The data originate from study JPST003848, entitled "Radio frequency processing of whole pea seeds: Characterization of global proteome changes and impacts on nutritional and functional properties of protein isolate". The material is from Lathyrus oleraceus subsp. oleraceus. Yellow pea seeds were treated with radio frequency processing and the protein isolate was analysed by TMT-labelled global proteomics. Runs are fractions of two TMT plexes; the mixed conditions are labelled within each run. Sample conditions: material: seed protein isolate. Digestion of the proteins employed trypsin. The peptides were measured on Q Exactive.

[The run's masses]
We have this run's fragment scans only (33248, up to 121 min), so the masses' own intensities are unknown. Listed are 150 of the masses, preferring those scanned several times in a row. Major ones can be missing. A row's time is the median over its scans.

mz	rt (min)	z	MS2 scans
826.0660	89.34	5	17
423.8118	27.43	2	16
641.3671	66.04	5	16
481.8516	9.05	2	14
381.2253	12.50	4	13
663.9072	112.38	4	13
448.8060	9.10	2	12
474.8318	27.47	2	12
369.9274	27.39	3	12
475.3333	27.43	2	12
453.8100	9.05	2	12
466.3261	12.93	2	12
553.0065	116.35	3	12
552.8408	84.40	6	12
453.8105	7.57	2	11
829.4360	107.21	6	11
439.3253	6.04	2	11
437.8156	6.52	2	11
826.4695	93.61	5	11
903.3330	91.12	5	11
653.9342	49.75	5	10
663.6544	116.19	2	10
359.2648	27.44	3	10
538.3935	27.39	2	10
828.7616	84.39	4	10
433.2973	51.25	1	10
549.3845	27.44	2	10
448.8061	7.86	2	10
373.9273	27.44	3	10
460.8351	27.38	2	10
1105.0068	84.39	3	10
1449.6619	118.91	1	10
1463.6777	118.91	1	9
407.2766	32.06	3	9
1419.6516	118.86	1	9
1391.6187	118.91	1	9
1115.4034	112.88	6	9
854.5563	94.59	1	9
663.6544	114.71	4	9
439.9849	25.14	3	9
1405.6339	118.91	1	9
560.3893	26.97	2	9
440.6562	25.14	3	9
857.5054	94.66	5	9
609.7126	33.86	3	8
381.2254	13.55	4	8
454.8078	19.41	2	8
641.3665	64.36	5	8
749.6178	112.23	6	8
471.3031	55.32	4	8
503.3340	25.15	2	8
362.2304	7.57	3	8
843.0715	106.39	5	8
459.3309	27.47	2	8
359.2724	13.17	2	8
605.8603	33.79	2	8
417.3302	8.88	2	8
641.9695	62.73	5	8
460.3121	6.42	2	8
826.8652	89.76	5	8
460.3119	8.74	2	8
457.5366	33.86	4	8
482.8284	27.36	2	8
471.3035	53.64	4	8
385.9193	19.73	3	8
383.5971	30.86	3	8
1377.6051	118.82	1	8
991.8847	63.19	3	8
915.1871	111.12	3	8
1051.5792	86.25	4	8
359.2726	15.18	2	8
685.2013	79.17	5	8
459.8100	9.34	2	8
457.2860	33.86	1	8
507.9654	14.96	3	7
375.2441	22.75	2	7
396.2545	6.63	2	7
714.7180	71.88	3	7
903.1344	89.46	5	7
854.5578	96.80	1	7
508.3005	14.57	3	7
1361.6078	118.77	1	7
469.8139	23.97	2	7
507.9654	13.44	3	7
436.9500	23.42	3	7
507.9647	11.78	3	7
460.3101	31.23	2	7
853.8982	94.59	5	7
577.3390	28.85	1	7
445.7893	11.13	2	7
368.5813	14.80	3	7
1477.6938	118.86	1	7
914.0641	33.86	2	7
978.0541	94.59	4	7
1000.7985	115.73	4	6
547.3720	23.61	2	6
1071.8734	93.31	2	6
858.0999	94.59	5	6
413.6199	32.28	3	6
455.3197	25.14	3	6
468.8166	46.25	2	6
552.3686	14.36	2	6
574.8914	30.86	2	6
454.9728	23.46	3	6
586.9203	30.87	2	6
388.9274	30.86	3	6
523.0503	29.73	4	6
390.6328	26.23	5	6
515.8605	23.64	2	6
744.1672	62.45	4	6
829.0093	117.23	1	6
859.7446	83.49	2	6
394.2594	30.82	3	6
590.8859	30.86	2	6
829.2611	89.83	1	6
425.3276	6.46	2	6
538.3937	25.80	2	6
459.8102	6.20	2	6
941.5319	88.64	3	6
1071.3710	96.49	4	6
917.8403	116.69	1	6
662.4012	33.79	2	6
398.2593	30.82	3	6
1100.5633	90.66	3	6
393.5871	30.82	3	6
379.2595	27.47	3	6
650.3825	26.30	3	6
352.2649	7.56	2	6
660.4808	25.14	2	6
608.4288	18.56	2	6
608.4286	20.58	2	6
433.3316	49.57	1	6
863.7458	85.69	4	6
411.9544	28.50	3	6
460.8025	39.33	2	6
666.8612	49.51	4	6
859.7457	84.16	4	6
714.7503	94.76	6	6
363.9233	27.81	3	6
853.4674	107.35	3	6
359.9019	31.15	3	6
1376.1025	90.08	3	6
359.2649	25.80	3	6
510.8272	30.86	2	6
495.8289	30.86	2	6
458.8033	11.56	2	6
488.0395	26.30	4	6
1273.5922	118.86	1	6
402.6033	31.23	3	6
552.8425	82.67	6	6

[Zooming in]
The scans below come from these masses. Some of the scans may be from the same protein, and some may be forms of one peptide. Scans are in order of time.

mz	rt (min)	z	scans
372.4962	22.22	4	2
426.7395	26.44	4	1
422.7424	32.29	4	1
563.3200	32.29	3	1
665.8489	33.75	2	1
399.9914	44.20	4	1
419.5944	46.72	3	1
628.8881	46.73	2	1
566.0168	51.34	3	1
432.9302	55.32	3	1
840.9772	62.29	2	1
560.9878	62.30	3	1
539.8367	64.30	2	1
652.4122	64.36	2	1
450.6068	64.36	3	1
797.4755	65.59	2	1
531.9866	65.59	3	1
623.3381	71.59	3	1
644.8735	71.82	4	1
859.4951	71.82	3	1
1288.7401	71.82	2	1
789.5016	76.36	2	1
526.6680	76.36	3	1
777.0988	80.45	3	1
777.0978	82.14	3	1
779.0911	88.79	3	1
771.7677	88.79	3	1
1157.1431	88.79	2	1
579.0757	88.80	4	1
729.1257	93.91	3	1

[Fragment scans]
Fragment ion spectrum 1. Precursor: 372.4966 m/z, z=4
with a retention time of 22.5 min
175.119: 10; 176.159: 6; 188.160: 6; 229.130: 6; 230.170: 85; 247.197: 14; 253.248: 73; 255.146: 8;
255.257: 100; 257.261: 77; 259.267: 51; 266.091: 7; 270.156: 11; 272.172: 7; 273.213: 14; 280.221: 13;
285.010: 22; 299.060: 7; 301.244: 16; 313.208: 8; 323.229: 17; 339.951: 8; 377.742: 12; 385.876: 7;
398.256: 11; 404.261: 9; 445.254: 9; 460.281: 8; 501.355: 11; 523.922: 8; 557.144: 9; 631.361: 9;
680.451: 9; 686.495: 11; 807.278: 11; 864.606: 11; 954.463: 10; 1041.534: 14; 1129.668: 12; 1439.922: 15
Interpreted peaks: no assignments
Assignment: unassigned

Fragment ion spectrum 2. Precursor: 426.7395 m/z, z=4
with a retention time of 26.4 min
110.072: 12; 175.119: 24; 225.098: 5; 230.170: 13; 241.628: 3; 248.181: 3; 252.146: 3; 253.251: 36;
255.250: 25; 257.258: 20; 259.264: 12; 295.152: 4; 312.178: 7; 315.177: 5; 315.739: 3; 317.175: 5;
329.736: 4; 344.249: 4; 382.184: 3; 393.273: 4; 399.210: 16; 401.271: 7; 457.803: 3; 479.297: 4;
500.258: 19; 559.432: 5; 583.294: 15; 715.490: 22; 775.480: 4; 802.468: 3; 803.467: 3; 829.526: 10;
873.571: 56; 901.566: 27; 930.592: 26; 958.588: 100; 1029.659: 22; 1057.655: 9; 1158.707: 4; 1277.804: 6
Interpreted peaks:
y1 +R 175.119
y2 +H 312.178
y3 +S 399.210
y4 +T 500.258
b2++ +(+229.16)-K(+229.16)A 329.736
b3 +G 715.490
b4 +W 901.566
b5 +G 958.588
b6 +V 1057.655
y2-NH3 295.152
y3-NH3 382.184
y4-H2O++ 241.628
y5-CH4SO 583.294
a1 559.432
a4 873.571
a5 930.592
a6 1029.659
int SH 225.098
immonium H 110.072
cleaved tag 230.170
Assignment: (+229.16)-K(+229.16)AGWGVM(+15.99)TSHR, secure
From: phosphopyruvate hydratase (KIW84_031434, A0A9D4XT24)

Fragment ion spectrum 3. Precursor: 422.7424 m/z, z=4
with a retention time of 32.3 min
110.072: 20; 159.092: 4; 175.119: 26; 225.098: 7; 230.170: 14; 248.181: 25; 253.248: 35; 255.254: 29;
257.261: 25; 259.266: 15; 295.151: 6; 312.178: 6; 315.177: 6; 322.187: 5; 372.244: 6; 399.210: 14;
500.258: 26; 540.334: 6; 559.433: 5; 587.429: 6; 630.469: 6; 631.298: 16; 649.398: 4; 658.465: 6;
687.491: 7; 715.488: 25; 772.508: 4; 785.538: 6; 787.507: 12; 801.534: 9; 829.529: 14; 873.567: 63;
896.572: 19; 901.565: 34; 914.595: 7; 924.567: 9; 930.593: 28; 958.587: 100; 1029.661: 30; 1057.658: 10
Against scan 2, the neutral mass is about 15.99 Da lighter. Shared peaks include that scan's b3, b4, b5, b6, y1, y2, y3 and y4.
Interpreted peaks:
y1 +R 175.119
y2 +H 312.178
y3 +S 399.210
y4 +T 500.258
y5 +M 631.298
b1 +(+229.16)-K(+229.16) 587.429
b2 +A 658.465
b3 +G 715.488
b4 +W 901.565
b5 +G 958.587
b6 +V 1057.658
y2-NH3 295.151
a1 559.433
a2 630.469
a3 687.491
a4 873.567
a5 930.593
a6 1029.661
int SH 225.098
immonium H 110.072
immonium W 159.092
cleaved tag 230.170
Assignment: (+229.16)-K(+229.16)AGWGVMTSHR, secure
From: phosphopyruvate hydratase (KIW84_031434, A0A9D4XT24)

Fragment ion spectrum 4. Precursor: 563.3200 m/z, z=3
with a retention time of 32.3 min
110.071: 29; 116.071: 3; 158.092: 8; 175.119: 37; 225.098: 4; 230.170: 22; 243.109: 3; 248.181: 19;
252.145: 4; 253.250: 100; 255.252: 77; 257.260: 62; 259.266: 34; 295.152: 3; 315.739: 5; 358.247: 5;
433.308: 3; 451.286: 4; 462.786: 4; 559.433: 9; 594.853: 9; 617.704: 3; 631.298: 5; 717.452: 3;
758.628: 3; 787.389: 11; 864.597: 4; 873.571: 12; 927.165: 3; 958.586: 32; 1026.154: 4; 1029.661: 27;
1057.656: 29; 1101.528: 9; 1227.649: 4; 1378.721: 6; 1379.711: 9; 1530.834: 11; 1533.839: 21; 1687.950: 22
The same neutral mass as scan 3, at another charge and at about the same time. Shared peaks include scan 3's b5, b6, y1 and y5.
Interpreted peaks:
y1 +R 175.119
y5 631.298
y7 +GV 787.389
y10 +AGW 1101.528
b3++ +(+229.16)-K(+229.16)AG 358.247
b4++ +W 451.286
b5 +G 958.586
b6 +V 1057.656
b7++ +M 594.853
y1-NH3 158.092
y2-NH3 295.152
a1 559.433
a6 1029.661
precursor 1687.950
immonium H 110.071
cleaved tag 230.170
Assignment: (+229.16)-K(+229.16)AGWGVMTSHR, secure
From: phosphopyruvate hydratase (KIW84_031434, A0A9D4XT24)

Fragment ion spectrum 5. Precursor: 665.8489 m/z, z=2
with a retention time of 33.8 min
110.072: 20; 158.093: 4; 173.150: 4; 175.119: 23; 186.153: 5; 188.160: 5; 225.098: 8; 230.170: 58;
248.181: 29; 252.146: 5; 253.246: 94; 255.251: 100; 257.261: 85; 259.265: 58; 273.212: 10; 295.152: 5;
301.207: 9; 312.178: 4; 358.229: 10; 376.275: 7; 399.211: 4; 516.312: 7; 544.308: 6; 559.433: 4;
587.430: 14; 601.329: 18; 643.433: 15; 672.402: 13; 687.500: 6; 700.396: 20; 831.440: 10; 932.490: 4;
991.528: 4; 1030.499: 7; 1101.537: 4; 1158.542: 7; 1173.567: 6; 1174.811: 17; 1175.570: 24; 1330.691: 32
Relative to scan 4, the neutral mass is about 357.25 Da lighter. Shared peaks include scan 4's y1. Moved by the same mass: that scan's b5 to 601.329 (b4 here), b6 to 700.396 (b5 here).
Interpreted peaks:
y1 +R 175.119
y2 +H 312.178
y3 +S 399.211
y9 1030.499
b1 +(+229.16)-A 301.207
b2 +G 358.229
b3 +W 544.308
b4 +G 601.329
b5 +V 700.396
b6 +M 831.440
b7 +T 932.490
y1-NH3 158.093
y2-NH3 295.152
a1 273.212
a3 516.312
a5 672.402
precursor 1330.691
immonium H 110.072
cleaved tag 230.170
Assignment: (+229.16)-AGWGVMTSHR, secure
From: phosphopyruvate hydratase (KIW84_031434, A0A9D4XT24)

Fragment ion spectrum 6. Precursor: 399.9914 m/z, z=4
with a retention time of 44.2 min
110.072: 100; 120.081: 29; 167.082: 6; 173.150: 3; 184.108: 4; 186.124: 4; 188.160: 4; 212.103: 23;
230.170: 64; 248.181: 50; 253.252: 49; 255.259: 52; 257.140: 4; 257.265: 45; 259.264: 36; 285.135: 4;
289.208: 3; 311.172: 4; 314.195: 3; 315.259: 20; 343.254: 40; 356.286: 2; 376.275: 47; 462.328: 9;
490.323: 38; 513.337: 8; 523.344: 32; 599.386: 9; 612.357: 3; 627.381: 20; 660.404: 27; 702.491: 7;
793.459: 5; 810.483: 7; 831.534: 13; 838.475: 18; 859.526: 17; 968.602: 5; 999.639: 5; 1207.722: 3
Interpreted peaks:
y1 +K(+229.16) 376.275
y2 +F 523.344
y3 +H 660.404
b1 +(+229.16)-I 343.254
b2 +F 490.323
b3 +H 627.381
b3++ 314.195
b5 +PN 838.475
a1 315.259
a2 462.328
a3 599.386
a5 810.483
int PN-CO 184.108
int PN 212.103
int FH-CO 257.140
int FH 285.135
int PNV 311.172
immonium H 110.072
immonium F 120.081
cleaved tag 230.170
Assignment: (+229.16)-IFHPNVHFK(+229.16), secure
From: E2 ubiquitin-conjugating enzyme (KIW84_050762, A0A9D4WMM9)

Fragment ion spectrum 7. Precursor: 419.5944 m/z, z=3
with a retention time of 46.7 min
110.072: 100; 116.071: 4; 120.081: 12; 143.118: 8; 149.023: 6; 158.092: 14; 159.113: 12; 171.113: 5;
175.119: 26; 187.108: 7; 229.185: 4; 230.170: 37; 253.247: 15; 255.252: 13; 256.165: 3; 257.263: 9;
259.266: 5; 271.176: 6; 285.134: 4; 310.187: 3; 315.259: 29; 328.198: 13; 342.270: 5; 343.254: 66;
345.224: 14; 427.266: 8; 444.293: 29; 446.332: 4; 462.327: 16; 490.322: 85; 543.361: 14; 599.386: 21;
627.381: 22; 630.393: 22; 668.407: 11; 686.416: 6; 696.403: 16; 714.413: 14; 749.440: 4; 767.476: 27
Interpreted peaks:
y1 +R 175.119
y3 +GL 345.224
y4 +V 444.293
y5 +V 543.361
y6 +S 630.393
b1 +(+229.16)-I 343.254
b2 +F 490.322
b3 +H 627.381
b4 +S 714.413
y1-NH3 158.092
y2-NH3 271.176
y3-NH3 328.198
y4-NH3 427.266
y7-H2O 749.440
b4-H2O 696.403
a1 315.259
a2 462.327
a3 599.386
a4 686.416
int GL-CO 143.118
int SV-CO 159.113
int GL 171.113
int SV 187.108
int VVG 256.165
int FH 285.134
immonium H 110.072
immonium F 120.081
cleaved tag 230.170
Assignment: (+229.16)-IFHSVVGLR, secure
From: a variant or close relative of Glucose-1-phosphate adenylyltransferase (KIW84_053106, A0A9D5AFT4)

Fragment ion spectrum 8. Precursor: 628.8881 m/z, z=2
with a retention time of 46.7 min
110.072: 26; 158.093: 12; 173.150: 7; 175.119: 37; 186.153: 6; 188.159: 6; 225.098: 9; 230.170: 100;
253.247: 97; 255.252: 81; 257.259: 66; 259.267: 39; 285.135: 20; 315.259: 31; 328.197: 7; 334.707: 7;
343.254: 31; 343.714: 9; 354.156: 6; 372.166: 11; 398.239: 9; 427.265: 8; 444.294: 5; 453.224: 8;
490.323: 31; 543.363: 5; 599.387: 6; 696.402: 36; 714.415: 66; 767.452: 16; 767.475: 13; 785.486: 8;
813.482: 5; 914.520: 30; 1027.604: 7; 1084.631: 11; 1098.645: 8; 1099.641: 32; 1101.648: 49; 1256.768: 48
Same neutral mass as scan 7, in a different charge state and at about the same time. Shared peaks include that scan's b1, b2, b4, y1, y4 and y5.
Interpreted peaks:
y1 +R 175.119
y4 +VGL 444.294
y5 +V 543.363
y7 +HS 767.452
y8 +F 914.520
b1 +(+229.16)-I 343.254
b2 +F 490.323
b4 +HS 714.415
b5 +V 813.482
y1-NH3 158.093
y3-NH3 328.197
y4-NH3 427.265
b4-H2O 696.402
b5-H2O++ 398.239
a1 315.259
a3 599.387
a5 785.486
precursor 1256.768
int FHS-H2O 354.156
int FHS 372.166
immonium H 110.072
cleaved tag 230.170
Assignment: (+229.16)-IFHSVVGLR, secure
From: a variant or close relative of Glucose-1-phosphate adenylyltransferase (KIW84_053106, A0A9D5AFT4)

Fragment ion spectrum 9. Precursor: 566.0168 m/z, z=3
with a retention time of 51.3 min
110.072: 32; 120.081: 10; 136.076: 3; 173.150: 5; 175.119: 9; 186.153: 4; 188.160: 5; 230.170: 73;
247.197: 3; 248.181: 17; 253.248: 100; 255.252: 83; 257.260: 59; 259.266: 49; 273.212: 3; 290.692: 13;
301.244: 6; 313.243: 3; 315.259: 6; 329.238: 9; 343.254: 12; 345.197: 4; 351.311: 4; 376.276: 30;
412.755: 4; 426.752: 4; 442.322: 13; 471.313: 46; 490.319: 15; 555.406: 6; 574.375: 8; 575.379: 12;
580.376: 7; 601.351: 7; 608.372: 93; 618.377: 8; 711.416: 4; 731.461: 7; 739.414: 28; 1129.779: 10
Interpreted peaks:
y1 +K(+229.16) 376.276
y2 +N 490.319
y3 +Q 618.377
y4 +L 731.461
b1 +(+229.16)-L 343.254
b2 +Q 471.313
b3 +H 608.372
b4 +M 739.414
b5++ +I 426.752
y3-NH3 601.351
a1 315.259
a3 580.376
a4 711.416
immonium H 110.072
cleaved tag 230.170
Assignment: (+229.16)-LQHMIILQNK(+229.16), secure
From: a variant or close relative of protein-synthesizing GTPase (KIW84_010180, A0A9D4YLI5)

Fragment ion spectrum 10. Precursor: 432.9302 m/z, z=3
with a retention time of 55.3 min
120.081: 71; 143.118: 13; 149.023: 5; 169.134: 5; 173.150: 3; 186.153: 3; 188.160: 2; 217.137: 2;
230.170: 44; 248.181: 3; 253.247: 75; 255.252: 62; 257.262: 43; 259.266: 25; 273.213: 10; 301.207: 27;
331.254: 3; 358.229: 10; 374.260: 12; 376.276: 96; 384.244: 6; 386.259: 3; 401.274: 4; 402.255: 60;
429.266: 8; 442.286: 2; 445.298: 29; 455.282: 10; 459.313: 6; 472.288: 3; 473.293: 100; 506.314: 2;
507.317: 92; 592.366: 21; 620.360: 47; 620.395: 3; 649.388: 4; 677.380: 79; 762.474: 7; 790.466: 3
Interpreted peaks:
y1 +K(+229.16) 376.276
y2 +M 507.317
y3 +L 620.395
b1 +(+229.16)-A 301.207
b2 +T 402.255
b3 +A 473.293
b4 +F 620.360
b5 +G 677.380
b6 +L 790.466
b2-H2O 384.244
b3-H2O 455.282
a1 273.213
a2 374.260
a3 445.298
a4 592.366
a5 649.388
a6 762.474
immonium F 120.081
cleaved tag 230.170
Assignment: (+229.16)-ATAFGLMK(+229.16), secure
From: Glucose-1-phosphate adenylyltransferase (KIW84_053106, A0A9D5AFT4)

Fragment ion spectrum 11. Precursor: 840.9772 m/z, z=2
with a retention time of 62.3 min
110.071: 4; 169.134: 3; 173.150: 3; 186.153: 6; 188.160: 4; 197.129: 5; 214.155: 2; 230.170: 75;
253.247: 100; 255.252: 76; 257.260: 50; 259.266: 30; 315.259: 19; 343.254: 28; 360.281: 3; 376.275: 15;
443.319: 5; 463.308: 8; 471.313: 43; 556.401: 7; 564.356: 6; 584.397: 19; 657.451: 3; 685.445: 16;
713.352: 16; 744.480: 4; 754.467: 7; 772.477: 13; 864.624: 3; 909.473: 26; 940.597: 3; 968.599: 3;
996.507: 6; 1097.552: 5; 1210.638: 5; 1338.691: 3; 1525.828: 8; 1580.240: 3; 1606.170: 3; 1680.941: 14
Interpreted peaks:
y1 +K[+229.1629] 376.275
y2 +S 463.308
y3 +T 564.356
y4 +C[+45.9877] 713.352
y6 +PV 909.473
y7 +S 996.507
y8 +T 1097.552
y9 +L 1210.638
y10 +Q 1338.691
b1 +[+229.1629]-L 343.254
b2 +Q 471.313
b3 +L 584.397
b4 +T 685.445
b5 +S 772.477
b7 +PV 968.599
b5-H2O 754.467
a1 315.259
a2 443.319
a3 556.401
a4 657.451
a5 744.480
a7 940.597
precursor 1680.941
cleaved tag 230.170
Assignment: [+229.1629]-LQLTSPVC[+45.9877]TSK[+229.1629], probable
From: protein-synthesizing GTPase (KIW84_010180, A0A9D4YLI5)

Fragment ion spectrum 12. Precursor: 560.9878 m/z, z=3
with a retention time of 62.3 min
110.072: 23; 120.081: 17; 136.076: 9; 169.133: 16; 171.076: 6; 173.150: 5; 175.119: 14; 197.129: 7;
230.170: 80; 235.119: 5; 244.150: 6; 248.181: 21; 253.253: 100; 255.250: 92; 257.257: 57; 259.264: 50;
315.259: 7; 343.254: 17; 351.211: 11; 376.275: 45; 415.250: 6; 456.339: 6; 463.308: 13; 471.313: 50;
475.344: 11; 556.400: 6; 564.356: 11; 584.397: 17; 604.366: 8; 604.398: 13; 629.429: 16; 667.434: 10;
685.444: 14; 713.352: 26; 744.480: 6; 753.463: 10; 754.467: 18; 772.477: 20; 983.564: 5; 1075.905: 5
Same neutral mass as scan 11, in a different charge state and at about the same time. Shared peaks include that scan's b2, b3, b4, b5, y1, y2, y3 and y4.
Interpreted peaks:
y1 +K[+229.1629] 376.275
y2 +S 463.308
y3 +T 564.356
y4 +C[+45.9877] 713.352
b1 +[+229.1629]-L 343.254
b2 +Q 471.313
b3 +L 584.397
b4 +T 685.444
b5 +S 772.477
b4-H2O 667.434
b5-H2O 754.467
a1 315.259
a3 556.400
a5 744.480
cleaved tag 230.170
Assignment: [+229.1629]-LQLTSPVC[+45.9877]TSK[+229.1629], probable
From: protein-synthesizing GTPase (KIW84_010180, A0A9D4YLI5)

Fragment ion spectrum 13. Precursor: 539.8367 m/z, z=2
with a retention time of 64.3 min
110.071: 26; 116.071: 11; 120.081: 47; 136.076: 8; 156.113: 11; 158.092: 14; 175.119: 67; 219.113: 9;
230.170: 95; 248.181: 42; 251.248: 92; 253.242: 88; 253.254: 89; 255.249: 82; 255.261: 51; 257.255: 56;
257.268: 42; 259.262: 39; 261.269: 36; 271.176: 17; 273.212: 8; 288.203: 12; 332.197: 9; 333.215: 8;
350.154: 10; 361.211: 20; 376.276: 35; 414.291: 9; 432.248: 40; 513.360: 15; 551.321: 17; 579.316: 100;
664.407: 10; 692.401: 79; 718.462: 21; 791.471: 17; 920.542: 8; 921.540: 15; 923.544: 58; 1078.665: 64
Interpreted peaks:
y1 +R 175.119
y2 +I 288.203
y6 718.462
b1 +(+229.16)-M 361.211
b2 +A 432.248
b3 +F 579.316
b4 +L 692.401
b5 +V 791.471
y1-NH3 158.092
y2-NH3 271.176
a1 333.215
a3 551.321
a4 664.407
precursor 1078.665
int AFL 332.197
immonium F 120.081
cleaved tag 230.170
Assignment: (+229.16)-MAFLVIR, secure
From: aspartate--tRNA ligase (KIW84_060721, A0A9D4W273)

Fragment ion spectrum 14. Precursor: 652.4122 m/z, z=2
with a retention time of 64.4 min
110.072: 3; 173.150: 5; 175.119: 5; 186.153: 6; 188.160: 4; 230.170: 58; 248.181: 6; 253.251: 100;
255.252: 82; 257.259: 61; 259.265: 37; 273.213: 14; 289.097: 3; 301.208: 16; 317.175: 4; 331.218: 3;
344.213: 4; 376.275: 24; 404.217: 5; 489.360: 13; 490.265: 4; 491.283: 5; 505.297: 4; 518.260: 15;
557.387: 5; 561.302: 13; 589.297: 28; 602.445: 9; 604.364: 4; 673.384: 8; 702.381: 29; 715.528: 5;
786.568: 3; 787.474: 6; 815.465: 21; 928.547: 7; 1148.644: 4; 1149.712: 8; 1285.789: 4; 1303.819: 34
Interpreted peaks:
y1 +K[+229.1629] 376.275
y2 +L 489.360
y3 +L 602.445
y4 +L 715.528
y5 +A 786.568
b1 +[+229.1629]-A 301.208
b2 +C 404.217
b3 +N 518.260
b4 +A 589.297
b5 +L 702.381
b6 +L 815.465
b7 +L 928.547
a1 273.213
a3 490.265
a4 561.302
a6 787.474
precursor 1303.819
int CNA 289.097
cleaved tag 230.170
Assignment: [+229.1629]-ACNALLLK[+229.1629], probable
From: phosphopyruvate hydratase (KIW84_031434, A0A9D4XT24)

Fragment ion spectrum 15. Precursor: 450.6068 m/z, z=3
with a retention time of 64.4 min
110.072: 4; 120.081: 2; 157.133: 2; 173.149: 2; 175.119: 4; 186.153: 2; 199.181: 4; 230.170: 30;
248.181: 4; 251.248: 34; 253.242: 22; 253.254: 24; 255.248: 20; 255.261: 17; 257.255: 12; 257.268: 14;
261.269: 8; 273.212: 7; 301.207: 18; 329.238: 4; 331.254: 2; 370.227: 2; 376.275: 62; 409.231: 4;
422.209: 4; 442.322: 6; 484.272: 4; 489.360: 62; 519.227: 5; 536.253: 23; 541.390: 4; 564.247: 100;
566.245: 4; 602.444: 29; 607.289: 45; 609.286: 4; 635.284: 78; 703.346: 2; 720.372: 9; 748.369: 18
Against scan 14, the neutral mass is about 45.99 Da heavier. Shared peaks include that scan's b1, y1, y2 and y3. Shifted by that mass: that scan's b3 to 564.247, b4 to 635.284, b5 to 748.369.
Interpreted peaks:
y1 +K[+229.1629] 376.275
y2 +L 489.360
y3 +L 602.444
b1 +[+229.1629]-A 301.207
b3 +C[+45.9877]N 564.247
b4 +A 635.284
b5 +L 748.369
a1 273.212
a2 422.209
a3 536.253
a4 607.289
a5 720.372
cleaved tag 230.170
Assignment: [+229.1629]-AC[+45.9877]NALLLK[+229.1629], probable
From: phosphopyruvate hydratase (KIW84_031434, A0A9D4XT24)

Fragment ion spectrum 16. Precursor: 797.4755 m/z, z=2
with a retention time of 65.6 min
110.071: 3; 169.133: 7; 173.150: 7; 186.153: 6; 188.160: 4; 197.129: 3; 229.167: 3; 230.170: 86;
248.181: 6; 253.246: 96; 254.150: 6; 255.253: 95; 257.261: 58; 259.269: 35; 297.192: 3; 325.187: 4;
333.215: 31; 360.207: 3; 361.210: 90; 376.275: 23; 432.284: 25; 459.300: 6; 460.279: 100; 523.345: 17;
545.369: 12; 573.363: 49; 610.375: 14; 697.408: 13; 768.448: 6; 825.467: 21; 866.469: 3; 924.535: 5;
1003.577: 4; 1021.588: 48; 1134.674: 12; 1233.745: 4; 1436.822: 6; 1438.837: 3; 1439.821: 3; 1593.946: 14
Interpreted peaks:
y1 +K(+229.16) 376.275
y2 +F 523.345
y3 +S 610.375
y4 +S 697.408
y5 +A 768.448
y6 +G 825.467
y7 +V 924.535
y8 +P 1021.588
y9 +L 1134.674
y10 +V 1233.745
b1 +(+229.16)-M 361.210
b2 +V 460.279
b3 +L 573.363
y8-H2O 1003.577
a1 333.215
a2 432.284
a3 545.369
precursor 1593.946
int PV-CO 169.133
int PV 197.129
int PVG 254.150
int PVGA 325.187
cleaved tag 230.170
Assignment: (+229.16)-MVLPVGASSFK(+229.16), secure
From: phosphopyruvate hydratase (KIW84_031434, A0A9D4XT24)

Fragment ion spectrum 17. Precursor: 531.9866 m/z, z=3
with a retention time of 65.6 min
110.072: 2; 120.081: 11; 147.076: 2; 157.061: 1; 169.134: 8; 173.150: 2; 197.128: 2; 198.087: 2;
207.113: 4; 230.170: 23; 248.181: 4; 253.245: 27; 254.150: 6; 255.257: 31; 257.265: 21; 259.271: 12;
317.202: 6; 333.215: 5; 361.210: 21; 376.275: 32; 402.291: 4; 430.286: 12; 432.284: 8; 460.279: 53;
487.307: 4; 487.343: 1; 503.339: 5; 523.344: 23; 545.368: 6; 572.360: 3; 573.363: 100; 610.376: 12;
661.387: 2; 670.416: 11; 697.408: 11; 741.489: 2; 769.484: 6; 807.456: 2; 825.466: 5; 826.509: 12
Same neutral mass as scan 16, at another charge and at about the same time. The peaks in common include that scan's b1, b2, b3, y1, y2, y3, y4 and y6.
Interpreted peaks:
y1 +K(+229.16) 376.275
y2 +F 523.344
y3 +S 610.376
y4 +S 697.408
y6 +GA 825.466
b1 +(+229.16)-M 361.210
b2 +V 460.279
b3 +L 573.363
b4 +P 670.416
b5 +V 769.484
b6 +G 826.509
y6-H2O 807.456
a1 333.215
a2 432.284
a3 545.368
a5 741.489
int PV-CO 169.134
int PV 197.128
int PVG 254.150
immonium F 120.081
cleaved tag 230.170
Assignment: (+229.16)-MVLPVGASSFK(+229.16), secure
From: phosphopyruvate hydratase (KIW84_031434, A0A9D4XT24)

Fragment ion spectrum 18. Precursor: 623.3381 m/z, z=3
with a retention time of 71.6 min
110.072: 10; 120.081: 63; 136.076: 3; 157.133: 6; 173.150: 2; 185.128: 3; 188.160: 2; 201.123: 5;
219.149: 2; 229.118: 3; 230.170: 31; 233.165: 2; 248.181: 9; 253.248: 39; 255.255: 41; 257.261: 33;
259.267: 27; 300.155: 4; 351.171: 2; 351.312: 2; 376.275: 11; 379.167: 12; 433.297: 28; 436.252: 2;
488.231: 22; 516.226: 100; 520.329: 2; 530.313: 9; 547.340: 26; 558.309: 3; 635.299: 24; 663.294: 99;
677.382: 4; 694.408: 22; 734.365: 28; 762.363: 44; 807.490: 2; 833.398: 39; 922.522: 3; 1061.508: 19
Interpreted peaks:
y1 +K[+229.1629] 376.275
y2 +G 433.297
y3 +N 547.340
y4 +F 694.408
y5 +I 807.490
y6 +D 922.522
b1 +[+229.1629]-C[+45.9877] 379.167
b2 +H 516.226
b3 +F 663.294
b4 +V 762.363
b5 +A 833.398
b7 +ID 1061.508
y3-NH3 530.313
y4-NH3 677.382
a1 351.171
a2 488.231
a3 635.299
a4 734.365
int AI-CO 157.133
int AI 185.128
int ID-CO 201.123
int ID 229.118
int AID 300.155
immonium H 110.072
immonium F 120.081
cleaved tag 230.170
Assignment: [+229.1629]-C[+45.9877]HFVAIDIFNGK[+229.1629], probable
From: Eukaryotic translation initiation factor 5A (KIW84_040257, A0A9D4X4R1)

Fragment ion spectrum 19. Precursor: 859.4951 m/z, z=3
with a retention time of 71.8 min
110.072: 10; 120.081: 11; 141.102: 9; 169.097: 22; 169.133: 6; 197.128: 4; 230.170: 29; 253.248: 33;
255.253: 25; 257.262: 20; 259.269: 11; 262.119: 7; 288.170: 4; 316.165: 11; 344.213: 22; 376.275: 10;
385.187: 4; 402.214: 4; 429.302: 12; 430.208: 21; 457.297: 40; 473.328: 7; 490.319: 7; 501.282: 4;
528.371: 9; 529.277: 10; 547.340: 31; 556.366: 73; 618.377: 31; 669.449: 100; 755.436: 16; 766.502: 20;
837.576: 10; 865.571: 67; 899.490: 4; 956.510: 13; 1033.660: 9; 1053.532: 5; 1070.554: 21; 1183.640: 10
Interpreted peaks:
y1 +K(+229.16) 376.275
y2 +N 490.319
y3 +G 547.340
y4 +A 618.377
y5 +H 755.436
y7 +GS 899.490
y8 +G 956.510
y9 +N 1070.554
y10 +I 1183.640
b1 +(+229.16)-N 344.213
b2 +L 457.297
b3 +V 556.366
b4 +L 669.449
b5 +P 766.502
b6 +V 865.571
b8 +PA 1033.660
y9-NH3 1053.532
a2 429.302
a3 528.371
a6 837.576
int PA-CO 141.102
int PA 169.097
int PV-CO 169.133
int PV 197.128
int FN 262.119
int PAF 316.165
int PAFN 430.208
int PAFNV 529.277
immonium H 110.072
immonium F 120.081
cleaved tag 230.170
Assignment: (+229.16)-NLVLPVPAFNVINGGSHAGNK(+229.16), secure
From: phosphopyruvate hydratase (KIW84_031434, A0A9D4XT24)

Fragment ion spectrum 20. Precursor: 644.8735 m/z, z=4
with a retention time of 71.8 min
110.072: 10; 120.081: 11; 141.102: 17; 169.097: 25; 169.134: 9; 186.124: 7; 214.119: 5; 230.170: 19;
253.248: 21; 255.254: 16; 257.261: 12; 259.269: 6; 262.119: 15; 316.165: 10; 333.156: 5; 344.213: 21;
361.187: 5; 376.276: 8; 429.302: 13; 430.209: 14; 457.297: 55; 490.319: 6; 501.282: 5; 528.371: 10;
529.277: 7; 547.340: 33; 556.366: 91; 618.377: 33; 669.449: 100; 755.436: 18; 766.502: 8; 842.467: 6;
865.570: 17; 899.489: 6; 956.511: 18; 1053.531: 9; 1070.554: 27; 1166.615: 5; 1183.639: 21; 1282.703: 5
The same neutral mass as scan 19, in a different charge state and at about the same time. Shared peaks include scan 19's y2, y3, y4, y5, y7, y8, y9 and y10.
Interpreted peaks:
y1 +K(+229.16) 376.276
y2 +N 490.319
y3 +G 547.340
y4 +A 618.377
y5 +H 755.436
y6 +S 842.467
y7 +G 899.489
y8 +G 956.511
y9 +N 1070.554
y10 +I 1183.639
y11 +V 1282.703
b1 +(+229.16)-N 344.213
b2 +L 457.297
b3 +V 556.366
b4 +L 669.449
b5 +P 766.502
b6 +V 865.570
y9-NH3 1053.531
y10-NH3 1166.615
a2 429.302
a3 528.371
int PA-CO 141.102
int PA 169.097
int NV-CO 186.124
int NV 214.119
int FN 262.119
int PAF 316.165
int AFN 333.156
int FNV 361.187
int PAFN 430.209
int PAFNV 529.277
immonium H 110.072
immonium F 120.081
cleaved tag 230.170
Assignment: (+229.16)-NLVLPVPAFNVINGGSHAGNK(+229.16), secure
From: phosphopyruvate hydratase (KIW84_031434, A0A9D4XT24)

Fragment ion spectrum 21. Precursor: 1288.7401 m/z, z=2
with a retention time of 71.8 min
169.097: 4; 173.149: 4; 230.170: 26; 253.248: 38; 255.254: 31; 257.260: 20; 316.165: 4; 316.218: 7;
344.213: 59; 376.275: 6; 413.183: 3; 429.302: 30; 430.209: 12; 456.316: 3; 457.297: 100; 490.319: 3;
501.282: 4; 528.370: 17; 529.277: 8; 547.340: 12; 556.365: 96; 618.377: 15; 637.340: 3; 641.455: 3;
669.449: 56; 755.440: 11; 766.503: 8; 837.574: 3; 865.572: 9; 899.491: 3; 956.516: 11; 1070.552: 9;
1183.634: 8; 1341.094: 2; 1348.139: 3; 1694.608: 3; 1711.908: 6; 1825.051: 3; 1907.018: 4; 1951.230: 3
Same neutral mass as scan 20, in a different charge state and at about the same time. The peaks in common include that scan's y2, y3, y4, y5, y7, y8, y9 and y10.
Interpreted peaks:
y1 +K(+229.16) 376.275
y2 +N 490.319
y3 +G 547.340
y4 +A 618.377
y5 +H 755.440
y7 +GS 899.491
y8 +G 956.516
y9 +N 1070.552
y10 +I 1183.634
y15 1711.908
b1 +(+229.16)-N 344.213
b2 +L 457.297
b3 +V 556.365
b4 +L 669.449
b5 +P 766.503
b6 +V 865.572
a1 316.218
a2 429.302
a3 528.370
a4 641.455
a6 837.574
int PA 169.097
int PAF 316.165
int PAFN 430.209
int PAFNV 529.277
cleaved tag 230.170
Assignment: (+229.16)-NLVLPVPAFNVINGGSHAGNK(+229.16), secure
From: phosphopyruvate hydratase (KIW84_031434, A0A9D4XT24)

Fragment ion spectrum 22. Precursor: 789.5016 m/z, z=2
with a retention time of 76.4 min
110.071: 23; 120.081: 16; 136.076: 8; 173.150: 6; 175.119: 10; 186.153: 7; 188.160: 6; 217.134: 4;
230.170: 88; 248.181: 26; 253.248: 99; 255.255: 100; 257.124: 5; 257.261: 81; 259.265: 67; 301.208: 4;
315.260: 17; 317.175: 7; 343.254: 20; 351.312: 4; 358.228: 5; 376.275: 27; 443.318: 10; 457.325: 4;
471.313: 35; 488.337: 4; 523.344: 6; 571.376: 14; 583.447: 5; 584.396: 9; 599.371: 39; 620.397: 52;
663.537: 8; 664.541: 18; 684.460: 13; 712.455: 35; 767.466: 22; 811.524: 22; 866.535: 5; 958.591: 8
Interpreted peaks:
y1 +K(+229.16) 376.275
y2 +F 523.344
y3 +P 620.397
y4 +F 767.466
y5 +V 866.535
b1 +(+229.16)-L 343.254
b2 +Q 471.313
b3 +Q 599.371
b4 +I 712.455
b5 +V 811.524
b6 +F 958.591
a1 315.260
a2 443.318
a3 571.376
a4 684.460
immonium F 120.081
cleaved tag 230.170
Assignment: (+229.16)-LQQIVFPFK(+229.16), probable
From: allene-oxide cyclase (KIW84_022864, A0A9D4YFX7)

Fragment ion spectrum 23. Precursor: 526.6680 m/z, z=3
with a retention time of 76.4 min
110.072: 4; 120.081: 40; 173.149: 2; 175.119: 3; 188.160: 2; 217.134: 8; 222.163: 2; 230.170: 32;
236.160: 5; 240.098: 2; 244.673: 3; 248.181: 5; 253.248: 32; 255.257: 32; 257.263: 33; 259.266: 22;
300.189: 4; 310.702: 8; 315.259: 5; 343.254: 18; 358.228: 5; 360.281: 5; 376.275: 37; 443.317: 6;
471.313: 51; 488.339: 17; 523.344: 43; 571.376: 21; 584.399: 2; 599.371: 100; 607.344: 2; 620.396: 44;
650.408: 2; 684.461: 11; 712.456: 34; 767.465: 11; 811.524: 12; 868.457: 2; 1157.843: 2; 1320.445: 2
The same neutral mass as scan 22, in a different charge state and at about the same time. Recurring here: that scan's b2, b3, b4, b5, y1, y2, y3 and y4.
Interpreted peaks:
y1 +K(+229.16) 376.275
y2 +F 523.344
y3 +P 620.396
y3++ 310.702
y4 +F 767.465
b1 +(+229.16)-L 343.254
b2 +Q 471.313
b3 +Q 599.371
b4 +I 712.456
b5 +V 811.524
a1 315.259
a2 443.317
a3 571.376
a4 684.461
immonium F 120.081
cleaved tag 230.170
Assignment: (+229.16)-LQQIVFPFK(+229.16), secure
From: allene-oxide cyclase (KIW84_022864, A0A9D4YFX7)

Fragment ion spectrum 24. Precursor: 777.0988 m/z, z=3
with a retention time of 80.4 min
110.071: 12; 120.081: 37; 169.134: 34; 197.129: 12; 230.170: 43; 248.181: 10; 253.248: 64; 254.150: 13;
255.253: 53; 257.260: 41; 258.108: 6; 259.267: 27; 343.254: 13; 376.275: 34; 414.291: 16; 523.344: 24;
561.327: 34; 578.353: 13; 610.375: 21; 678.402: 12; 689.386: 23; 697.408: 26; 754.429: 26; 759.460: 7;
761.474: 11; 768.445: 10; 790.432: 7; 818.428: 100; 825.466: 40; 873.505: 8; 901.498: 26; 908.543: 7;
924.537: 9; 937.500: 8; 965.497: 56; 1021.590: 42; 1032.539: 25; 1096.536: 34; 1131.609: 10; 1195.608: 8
Compared with scan 17, this peptide measures about 735.34 Da heavier. Recurring here: scan 17's y1, y2, y3, y4 and y6. Moved by the same mass: that scan's b1 to 1096.536 (b7 here), b2 to 1195.608 (b8 here).
Interpreted peaks:
y1 +K(+229.16) 376.275
y2 +F 523.344
y3 +S 610.375
y4 +S 697.408
y5 +A 768.445
y6 +G 825.466
y7 +V 924.537
y8 +P 1021.590
b1 +(+229.16)-L 343.254
b2 +A 414.291
b3 +M(+15.99) 561.327
b4 +Q 689.386
b5 +E 818.428
b6 +F 965.497
b7 +M 1096.536
b8 +V 1195.608
b5-CH4SO 754.429
b6-CH4SO 901.498
b7-CH4SO 1032.539
b8-CH4SO 1131.609
a5 790.432
a6 937.500
int PV-CO 169.134
int PV 197.129
int PVG 254.150
int QE 258.108
immonium F 120.081
cleaved tag 230.170
Assignment: (+229.16)-LAM(+15.99)QEFMVLPVGASSFK(+229.16), secure
From: phosphopyruvate hydratase (KIW84_031434, A0A9D4XT24)

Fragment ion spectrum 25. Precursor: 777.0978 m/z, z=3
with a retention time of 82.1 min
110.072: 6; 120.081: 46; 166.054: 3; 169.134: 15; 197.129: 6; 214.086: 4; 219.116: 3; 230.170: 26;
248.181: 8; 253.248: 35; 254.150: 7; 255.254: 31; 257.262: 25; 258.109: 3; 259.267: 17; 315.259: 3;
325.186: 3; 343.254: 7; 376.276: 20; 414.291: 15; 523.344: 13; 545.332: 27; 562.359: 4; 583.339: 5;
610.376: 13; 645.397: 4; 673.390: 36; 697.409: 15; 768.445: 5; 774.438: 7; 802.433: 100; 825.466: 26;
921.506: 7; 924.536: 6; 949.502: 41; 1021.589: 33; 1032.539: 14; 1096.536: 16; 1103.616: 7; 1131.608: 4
The same precursor as scan 24, but 2 min later. A modification may sit on another residue here, which would move the fragments between the two sites. Shared peaks include scan 24's y1, y2, y3, y4, y5, y6, y7 and y8.
Interpreted peaks:
y1 +K(+229.16) 376.276
y2 +F 523.344
y3 +S 610.376
y4 +S 697.409
y5 +A 768.445
y6 +G 825.466
y7 +V 924.536
y8 +P 1021.589
b1 +(+229.16)-L 343.254
b2 +A 414.291
b3 +M 545.332
b4 +Q 673.390
b5 +E 802.433
b6 +F 949.502
b7 +M(+15.99) 1096.536
b7-CH4SO 1032.539
b8-CH4SO 1131.608
a1 315.259
a4 645.397
a5 774.438
a6 921.506
int PV-CO 169.134
int PV 197.129
int PVG 254.150
int QE 258.109
int PVGA 325.186
immonium F 120.081
cleaved tag 230.170
Assignment: (+229.16)-LAMQEFM(+15.99)VLPVGASSFK(+229.16), secure
From: phosphopyruvate hydratase (KIW84_031434, A0A9D4XT24)

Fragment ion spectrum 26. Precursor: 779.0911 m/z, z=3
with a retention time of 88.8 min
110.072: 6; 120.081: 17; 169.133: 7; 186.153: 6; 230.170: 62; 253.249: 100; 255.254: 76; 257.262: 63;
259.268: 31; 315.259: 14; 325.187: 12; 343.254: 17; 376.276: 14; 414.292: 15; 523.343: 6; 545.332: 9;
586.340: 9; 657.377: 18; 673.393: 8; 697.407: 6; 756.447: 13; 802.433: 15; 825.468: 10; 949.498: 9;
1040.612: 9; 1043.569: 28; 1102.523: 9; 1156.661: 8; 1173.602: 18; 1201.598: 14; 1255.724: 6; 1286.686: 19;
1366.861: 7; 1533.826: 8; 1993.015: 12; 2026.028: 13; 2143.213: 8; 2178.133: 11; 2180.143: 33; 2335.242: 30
Interpreted peaks: no assignments
Assignment: no peptide assigned

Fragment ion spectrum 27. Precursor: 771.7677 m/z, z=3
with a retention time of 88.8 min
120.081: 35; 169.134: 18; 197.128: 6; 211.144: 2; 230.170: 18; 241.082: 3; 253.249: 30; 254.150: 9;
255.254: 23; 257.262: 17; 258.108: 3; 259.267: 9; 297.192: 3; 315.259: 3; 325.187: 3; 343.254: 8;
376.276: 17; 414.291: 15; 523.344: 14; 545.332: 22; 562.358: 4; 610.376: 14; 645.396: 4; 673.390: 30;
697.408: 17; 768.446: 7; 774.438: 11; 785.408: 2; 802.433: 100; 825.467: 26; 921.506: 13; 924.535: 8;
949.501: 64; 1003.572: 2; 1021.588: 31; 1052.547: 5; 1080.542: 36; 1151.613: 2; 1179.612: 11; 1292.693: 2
Compared with scan 25, this peptide measures about 15.99 Da lighter. Recurring here: scan 25's y1, y2, y3, y4, y5, y6, y7 and y8. Moved by the same mass: that scan's b7 to 1080.542.
Interpreted peaks:
y1 +K(+229.16) 376.276
y2 +F 523.344
y3 +S 610.376
y4 +S 697.408
y5 +A 768.446
y6 +G 825.467
y7 +V 924.535
y8 +P 1021.588
b1 +(+229.16)-L 343.254
b2 +A 414.291
b3 +M 545.332
b4 +Q 673.390
b5 +E 802.433
b6 +F 949.501
b7 +M 1080.542
b8 +V 1179.612
b9 +L 1292.693
y8-H2O 1003.572
b5-NH3 785.408
a1 315.259
a4 645.396
a5 774.438
a6 921.506
a7 1052.547
a8 1151.613
int PV-CO 169.134
int PV 197.128
int LP 211.144
int PVG 254.150
int QE 258.108
int PVGA 325.187
immonium F 120.081
cleaved tag 230.170
Assignment: (+229.16)-LAMQEFMVLPVGASSFK(+229.16), secure
From: phosphopyruvate hydratase (KIW84_031434, A0A9D4XT24)

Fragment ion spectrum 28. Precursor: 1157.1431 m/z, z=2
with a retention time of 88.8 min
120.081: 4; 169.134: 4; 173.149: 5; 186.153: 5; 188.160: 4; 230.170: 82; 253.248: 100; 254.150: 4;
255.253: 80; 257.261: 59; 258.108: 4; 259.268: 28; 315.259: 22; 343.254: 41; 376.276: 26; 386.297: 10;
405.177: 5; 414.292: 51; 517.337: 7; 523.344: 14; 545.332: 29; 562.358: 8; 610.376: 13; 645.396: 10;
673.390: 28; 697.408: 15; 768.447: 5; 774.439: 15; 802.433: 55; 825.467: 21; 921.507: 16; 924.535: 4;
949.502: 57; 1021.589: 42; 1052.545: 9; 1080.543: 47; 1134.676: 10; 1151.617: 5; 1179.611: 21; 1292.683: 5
The same neutral mass as scan 27, in a different charge state and at about the same time. Recurring here: that scan's y1, y2, y3, y4, y5, y6, y7 and y8.
Interpreted peaks:
y1 +K(+229.16) 376.276
y2 +F 523.344
y3 +S 610.376
y4 +S 697.408
y5 +A 768.447
y6 +G 825.467
y7 +V 924.535
y8 +P 1021.589
y9 +L 1134.676
b1 +(+229.16)-L 343.254
b2 +A 414.292
b3 +M 545.332
b4 +Q 673.390
b5 +E 802.433
b6 +F 949.502
b7 +M 1080.543
b8 +V 1179.611
b9 +L 1292.683
a1 315.259
a2 386.297
a3 517.337
a4 645.396
a5 774.439
a6 921.507
a7 1052.545
a8 1151.617
int PVG 254.150
int QE 258.108
int QEF 405.177
immonium F 120.081
cleaved tag 230.170
Assignment: (+229.16)-LAMQEFMVLPVGASSFK(+229.16), secure
From: phosphopyruvate hydratase (KIW84_031434, A0A9D4XT24)

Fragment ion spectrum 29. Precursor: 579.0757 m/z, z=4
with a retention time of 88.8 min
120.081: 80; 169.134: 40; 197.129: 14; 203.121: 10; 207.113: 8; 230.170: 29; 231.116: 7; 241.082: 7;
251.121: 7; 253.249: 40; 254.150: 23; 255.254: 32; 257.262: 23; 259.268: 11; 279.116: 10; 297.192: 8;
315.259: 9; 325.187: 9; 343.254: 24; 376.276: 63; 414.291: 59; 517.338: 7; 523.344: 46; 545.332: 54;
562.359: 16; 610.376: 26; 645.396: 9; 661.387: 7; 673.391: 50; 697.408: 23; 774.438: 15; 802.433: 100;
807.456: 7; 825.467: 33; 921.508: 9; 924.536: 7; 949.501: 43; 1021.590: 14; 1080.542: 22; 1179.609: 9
Same neutral mass as scan 28, in a different charge state and at about the same time. The peaks in common include scan 28's b8, y1, y2, y3, y4, y6, y7 and y8.
Interpreted peaks:
y1 +K(+229.16) 376.276
y2 +F 523.344
y3 +S 610.376
y4 +S 697.408
y6 +GA 825.467
y7 +V 924.536
y8 +P 1021.590
b1 +(+229.16)-L 343.254
b2 +A 414.291
b3 +M 545.332
b4 +Q 673.391
b5 +E 802.433
b6 +F 949.501
b7 +M 1080.542
b8 +V 1179.609
y6-H2O 807.456
a1 315.259
a3 517.338
a4 645.396
a5 774.438
a6 921.508
int PV-CO 169.134
int PV 197.129
int MV-CO 203.121
int MV 231.116
int FM-CO 251.121
int PVG 254.150
int FM 279.116
int PVGA 325.187
immonium F 120.081
cleaved tag 230.170
Assignment: (+229.16)-LAMQEFMVLPVGASSFK(+229.16), secure
From: phosphopyruvate hydratase (KIW84_031434, A0A9D4XT24)

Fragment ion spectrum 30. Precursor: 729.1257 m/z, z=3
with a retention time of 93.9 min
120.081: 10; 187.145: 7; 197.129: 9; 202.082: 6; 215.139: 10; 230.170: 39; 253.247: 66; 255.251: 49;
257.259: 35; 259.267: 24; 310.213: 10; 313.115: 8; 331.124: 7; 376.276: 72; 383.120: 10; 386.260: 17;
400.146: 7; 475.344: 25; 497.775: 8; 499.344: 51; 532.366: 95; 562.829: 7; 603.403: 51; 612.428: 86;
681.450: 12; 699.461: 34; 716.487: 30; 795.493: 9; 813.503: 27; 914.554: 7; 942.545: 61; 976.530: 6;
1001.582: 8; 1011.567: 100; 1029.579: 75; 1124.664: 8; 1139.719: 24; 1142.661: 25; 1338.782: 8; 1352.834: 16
Interpreted peaks:
y1 +K(+229.16) 376.276
y2 +V 475.344
y3 +G 532.366
y4 +A 603.403
y5 +L 716.487
b2 +(+229.16)-GV 386.260
b3 +L 499.344
b4 +I 612.428
b5 +S 699.461
b6 +N 813.503
b7 +E 942.545
b8 +S 1029.579
b9 +I 1142.661
b5-H2O 681.450
b6-H2O 795.493
b8-H2O 1011.567
b11-H2O 1338.782
a7 914.554
a8 1001.582
int IT-CO 187.145
int IT-H2O 197.129
int SN 202.082
int IT 215.139
int SNE-H2O 313.115
int SNE 331.124
cleaved tag 230.170
Assignment: (+229.16)-GVLISNESIITLLAGVK(+229.16), secure
From: Long-chain-fatty-acid--CoA ligase (KIW84_025425, A0A9D5BD63)

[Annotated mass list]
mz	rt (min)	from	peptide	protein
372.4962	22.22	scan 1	unassigned	-
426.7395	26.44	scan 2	(+229.16)-K(+229.16)AGWGVM(+15.99)TSHR	phosphopyruvate hydratase (A0A9D4XT24)
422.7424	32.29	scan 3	(+229.16)-K(+229.16)AGWGVMTSHR	phosphopyruvate hydratase (A0A9D4XT24)
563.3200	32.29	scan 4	(+229.16)-K(+229.16)AGWGVMTSHR	phosphopyruvate hydratase (A0A9D4XT24)
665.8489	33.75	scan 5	(+229.16)-AGWGVMTSHR	phosphopyruvate hydratase (A0A9D4XT24)
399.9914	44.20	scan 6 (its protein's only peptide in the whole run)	(+229.16)-IFHPNVHFK(+229.16)	E2 ubiquitin-conjugating enzyme (A0A9D4WMM9) (rests on one peptide)
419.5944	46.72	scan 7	(+229.16)-IFHSVVGLR	a variant or close relative of Glucose-1-phosphate adenylyltransferase (A0A9D5AFT4)
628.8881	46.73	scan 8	(+229.16)-IFHSVVGLR	a variant or close relative of Glucose-1-phosphate adenylyltransferase (A0A9D5AFT4)
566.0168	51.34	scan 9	(+229.16)-LQHMIILQNK(+229.16)	a variant or close relative of protein-synthesizing GTPase (A0A9D4YLI5)
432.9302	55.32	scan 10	(+229.16)-ATAFGLMK(+229.16)	Glucose-1-phosphate adenylyltransferase (A0A9D5AFT4)
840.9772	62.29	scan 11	[+229.1629]-LQLTSPVC[+45.9877]TSK[+229.1629]	protein-synthesizing GTPase (A0A9D4YLI5)
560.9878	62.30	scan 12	[+229.1629]-LQLTSPVC[+45.9877]TSK[+229.1629]	protein-synthesizing GTPase (A0A9D4YLI5)
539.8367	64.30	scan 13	(+229.16)-MAFLVIR	aspartate--tRNA ligase (A0A9D4W273)
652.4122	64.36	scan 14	[+229.1629]-ACNALLLK[+229.1629]	phosphopyruvate hydratase (A0A9D4XT24)
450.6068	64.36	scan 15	[+229.1629]-AC[+45.9877]NALLLK[+229.1629]	phosphopyruvate hydratase (A0A9D4XT24)
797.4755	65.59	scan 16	(+229.16)-MVLPVGASSFK(+229.16)	phosphopyruvate hydratase (A0A9D4XT24)
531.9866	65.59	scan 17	(+229.16)-MVLPVGASSFK(+229.16)	phosphopyruvate hydratase (A0A9D4XT24)
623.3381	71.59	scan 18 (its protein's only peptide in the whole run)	[+229.1629]-C[+45.9877]HFVAIDIFNGK[+229.1629]	Eukaryotic translation initiation factor 5A (A0A9D4X4R1) (rests on one peptide)
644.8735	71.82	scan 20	(+229.16)-NLVLPVPAFNVINGGSHAGNK(+229.16)	phosphopyruvate hydratase (A0A9D4XT24)
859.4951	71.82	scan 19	(+229.16)-NLVLPVPAFNVINGGSHAGNK(+229.16)	phosphopyruvate hydratase (A0A9D4XT24)
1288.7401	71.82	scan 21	(+229.16)-NLVLPVPAFNVINGGSHAGNK(+229.16)	phosphopyruvate hydratase (A0A9D4XT24)
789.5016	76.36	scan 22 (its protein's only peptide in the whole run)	(+229.16)-LQQIVFPFK(+229.16)	allene-oxide cyclase (A0A9D4YFX7) (rests on one peptide)
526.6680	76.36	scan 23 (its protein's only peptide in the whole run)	(+229.16)-LQQIVFPFK(+229.16)	allene-oxide cyclase (A0A9D4YFX7) (rests on one peptide)
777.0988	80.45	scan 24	(+229.16)-LAM(+15.99)QEFMVLPVGASSFK(+229.16)	phosphopyruvate hydratase (A0A9D4XT24)
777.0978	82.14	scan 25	(+229.16)-LAMQEFM(+15.99)VLPVGASSFK(+229.16)	phosphopyruvate hydratase (A0A9D4XT24)
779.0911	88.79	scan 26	unassigned	-
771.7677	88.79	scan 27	(+229.16)-LAMQEFMVLPVGASSFK(+229.16)	phosphopyruvate hydratase (A0A9D4XT24)
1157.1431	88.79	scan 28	(+229.16)-LAMQEFMVLPVGASSFK(+229.16)	phosphopyruvate hydratase (A0A9D4XT24)
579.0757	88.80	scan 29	(+229.16)-LAMQEFMVLPVGASSFK(+229.16)	phosphopyruvate hydratase (A0A9D4XT24)
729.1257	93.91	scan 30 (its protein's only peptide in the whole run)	(+229.16)-GVLISNESIITLLAGVK(+229.16)	Long-chain-fatty-acid--CoA ligase (A0A9D5BD63) (rests on one peptide)

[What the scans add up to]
- Scans 2, 3, 4, 5, 14, 15, 16, 17, 19, 20, 21, 24, 25, 27, 28 and 29: 6 peptides of phosphopyruvate hydratase (KIW84_031434, A0A9D4XT24). These scans cover residues 147-184, 345-352 and 371-381 of its 444 residues.
- Scans 7, 8 and 10: 2 peptides of Glucose-1-phosphate adenylyltransferase (KIW84_053106, A0A9D5AFT4) or of its close relatives.
- Scans 9, 11 and 12: 2 peptides of protein-synthesizing GTPase (KIW84_010180, A0A9D4YLI5) or of its close relatives.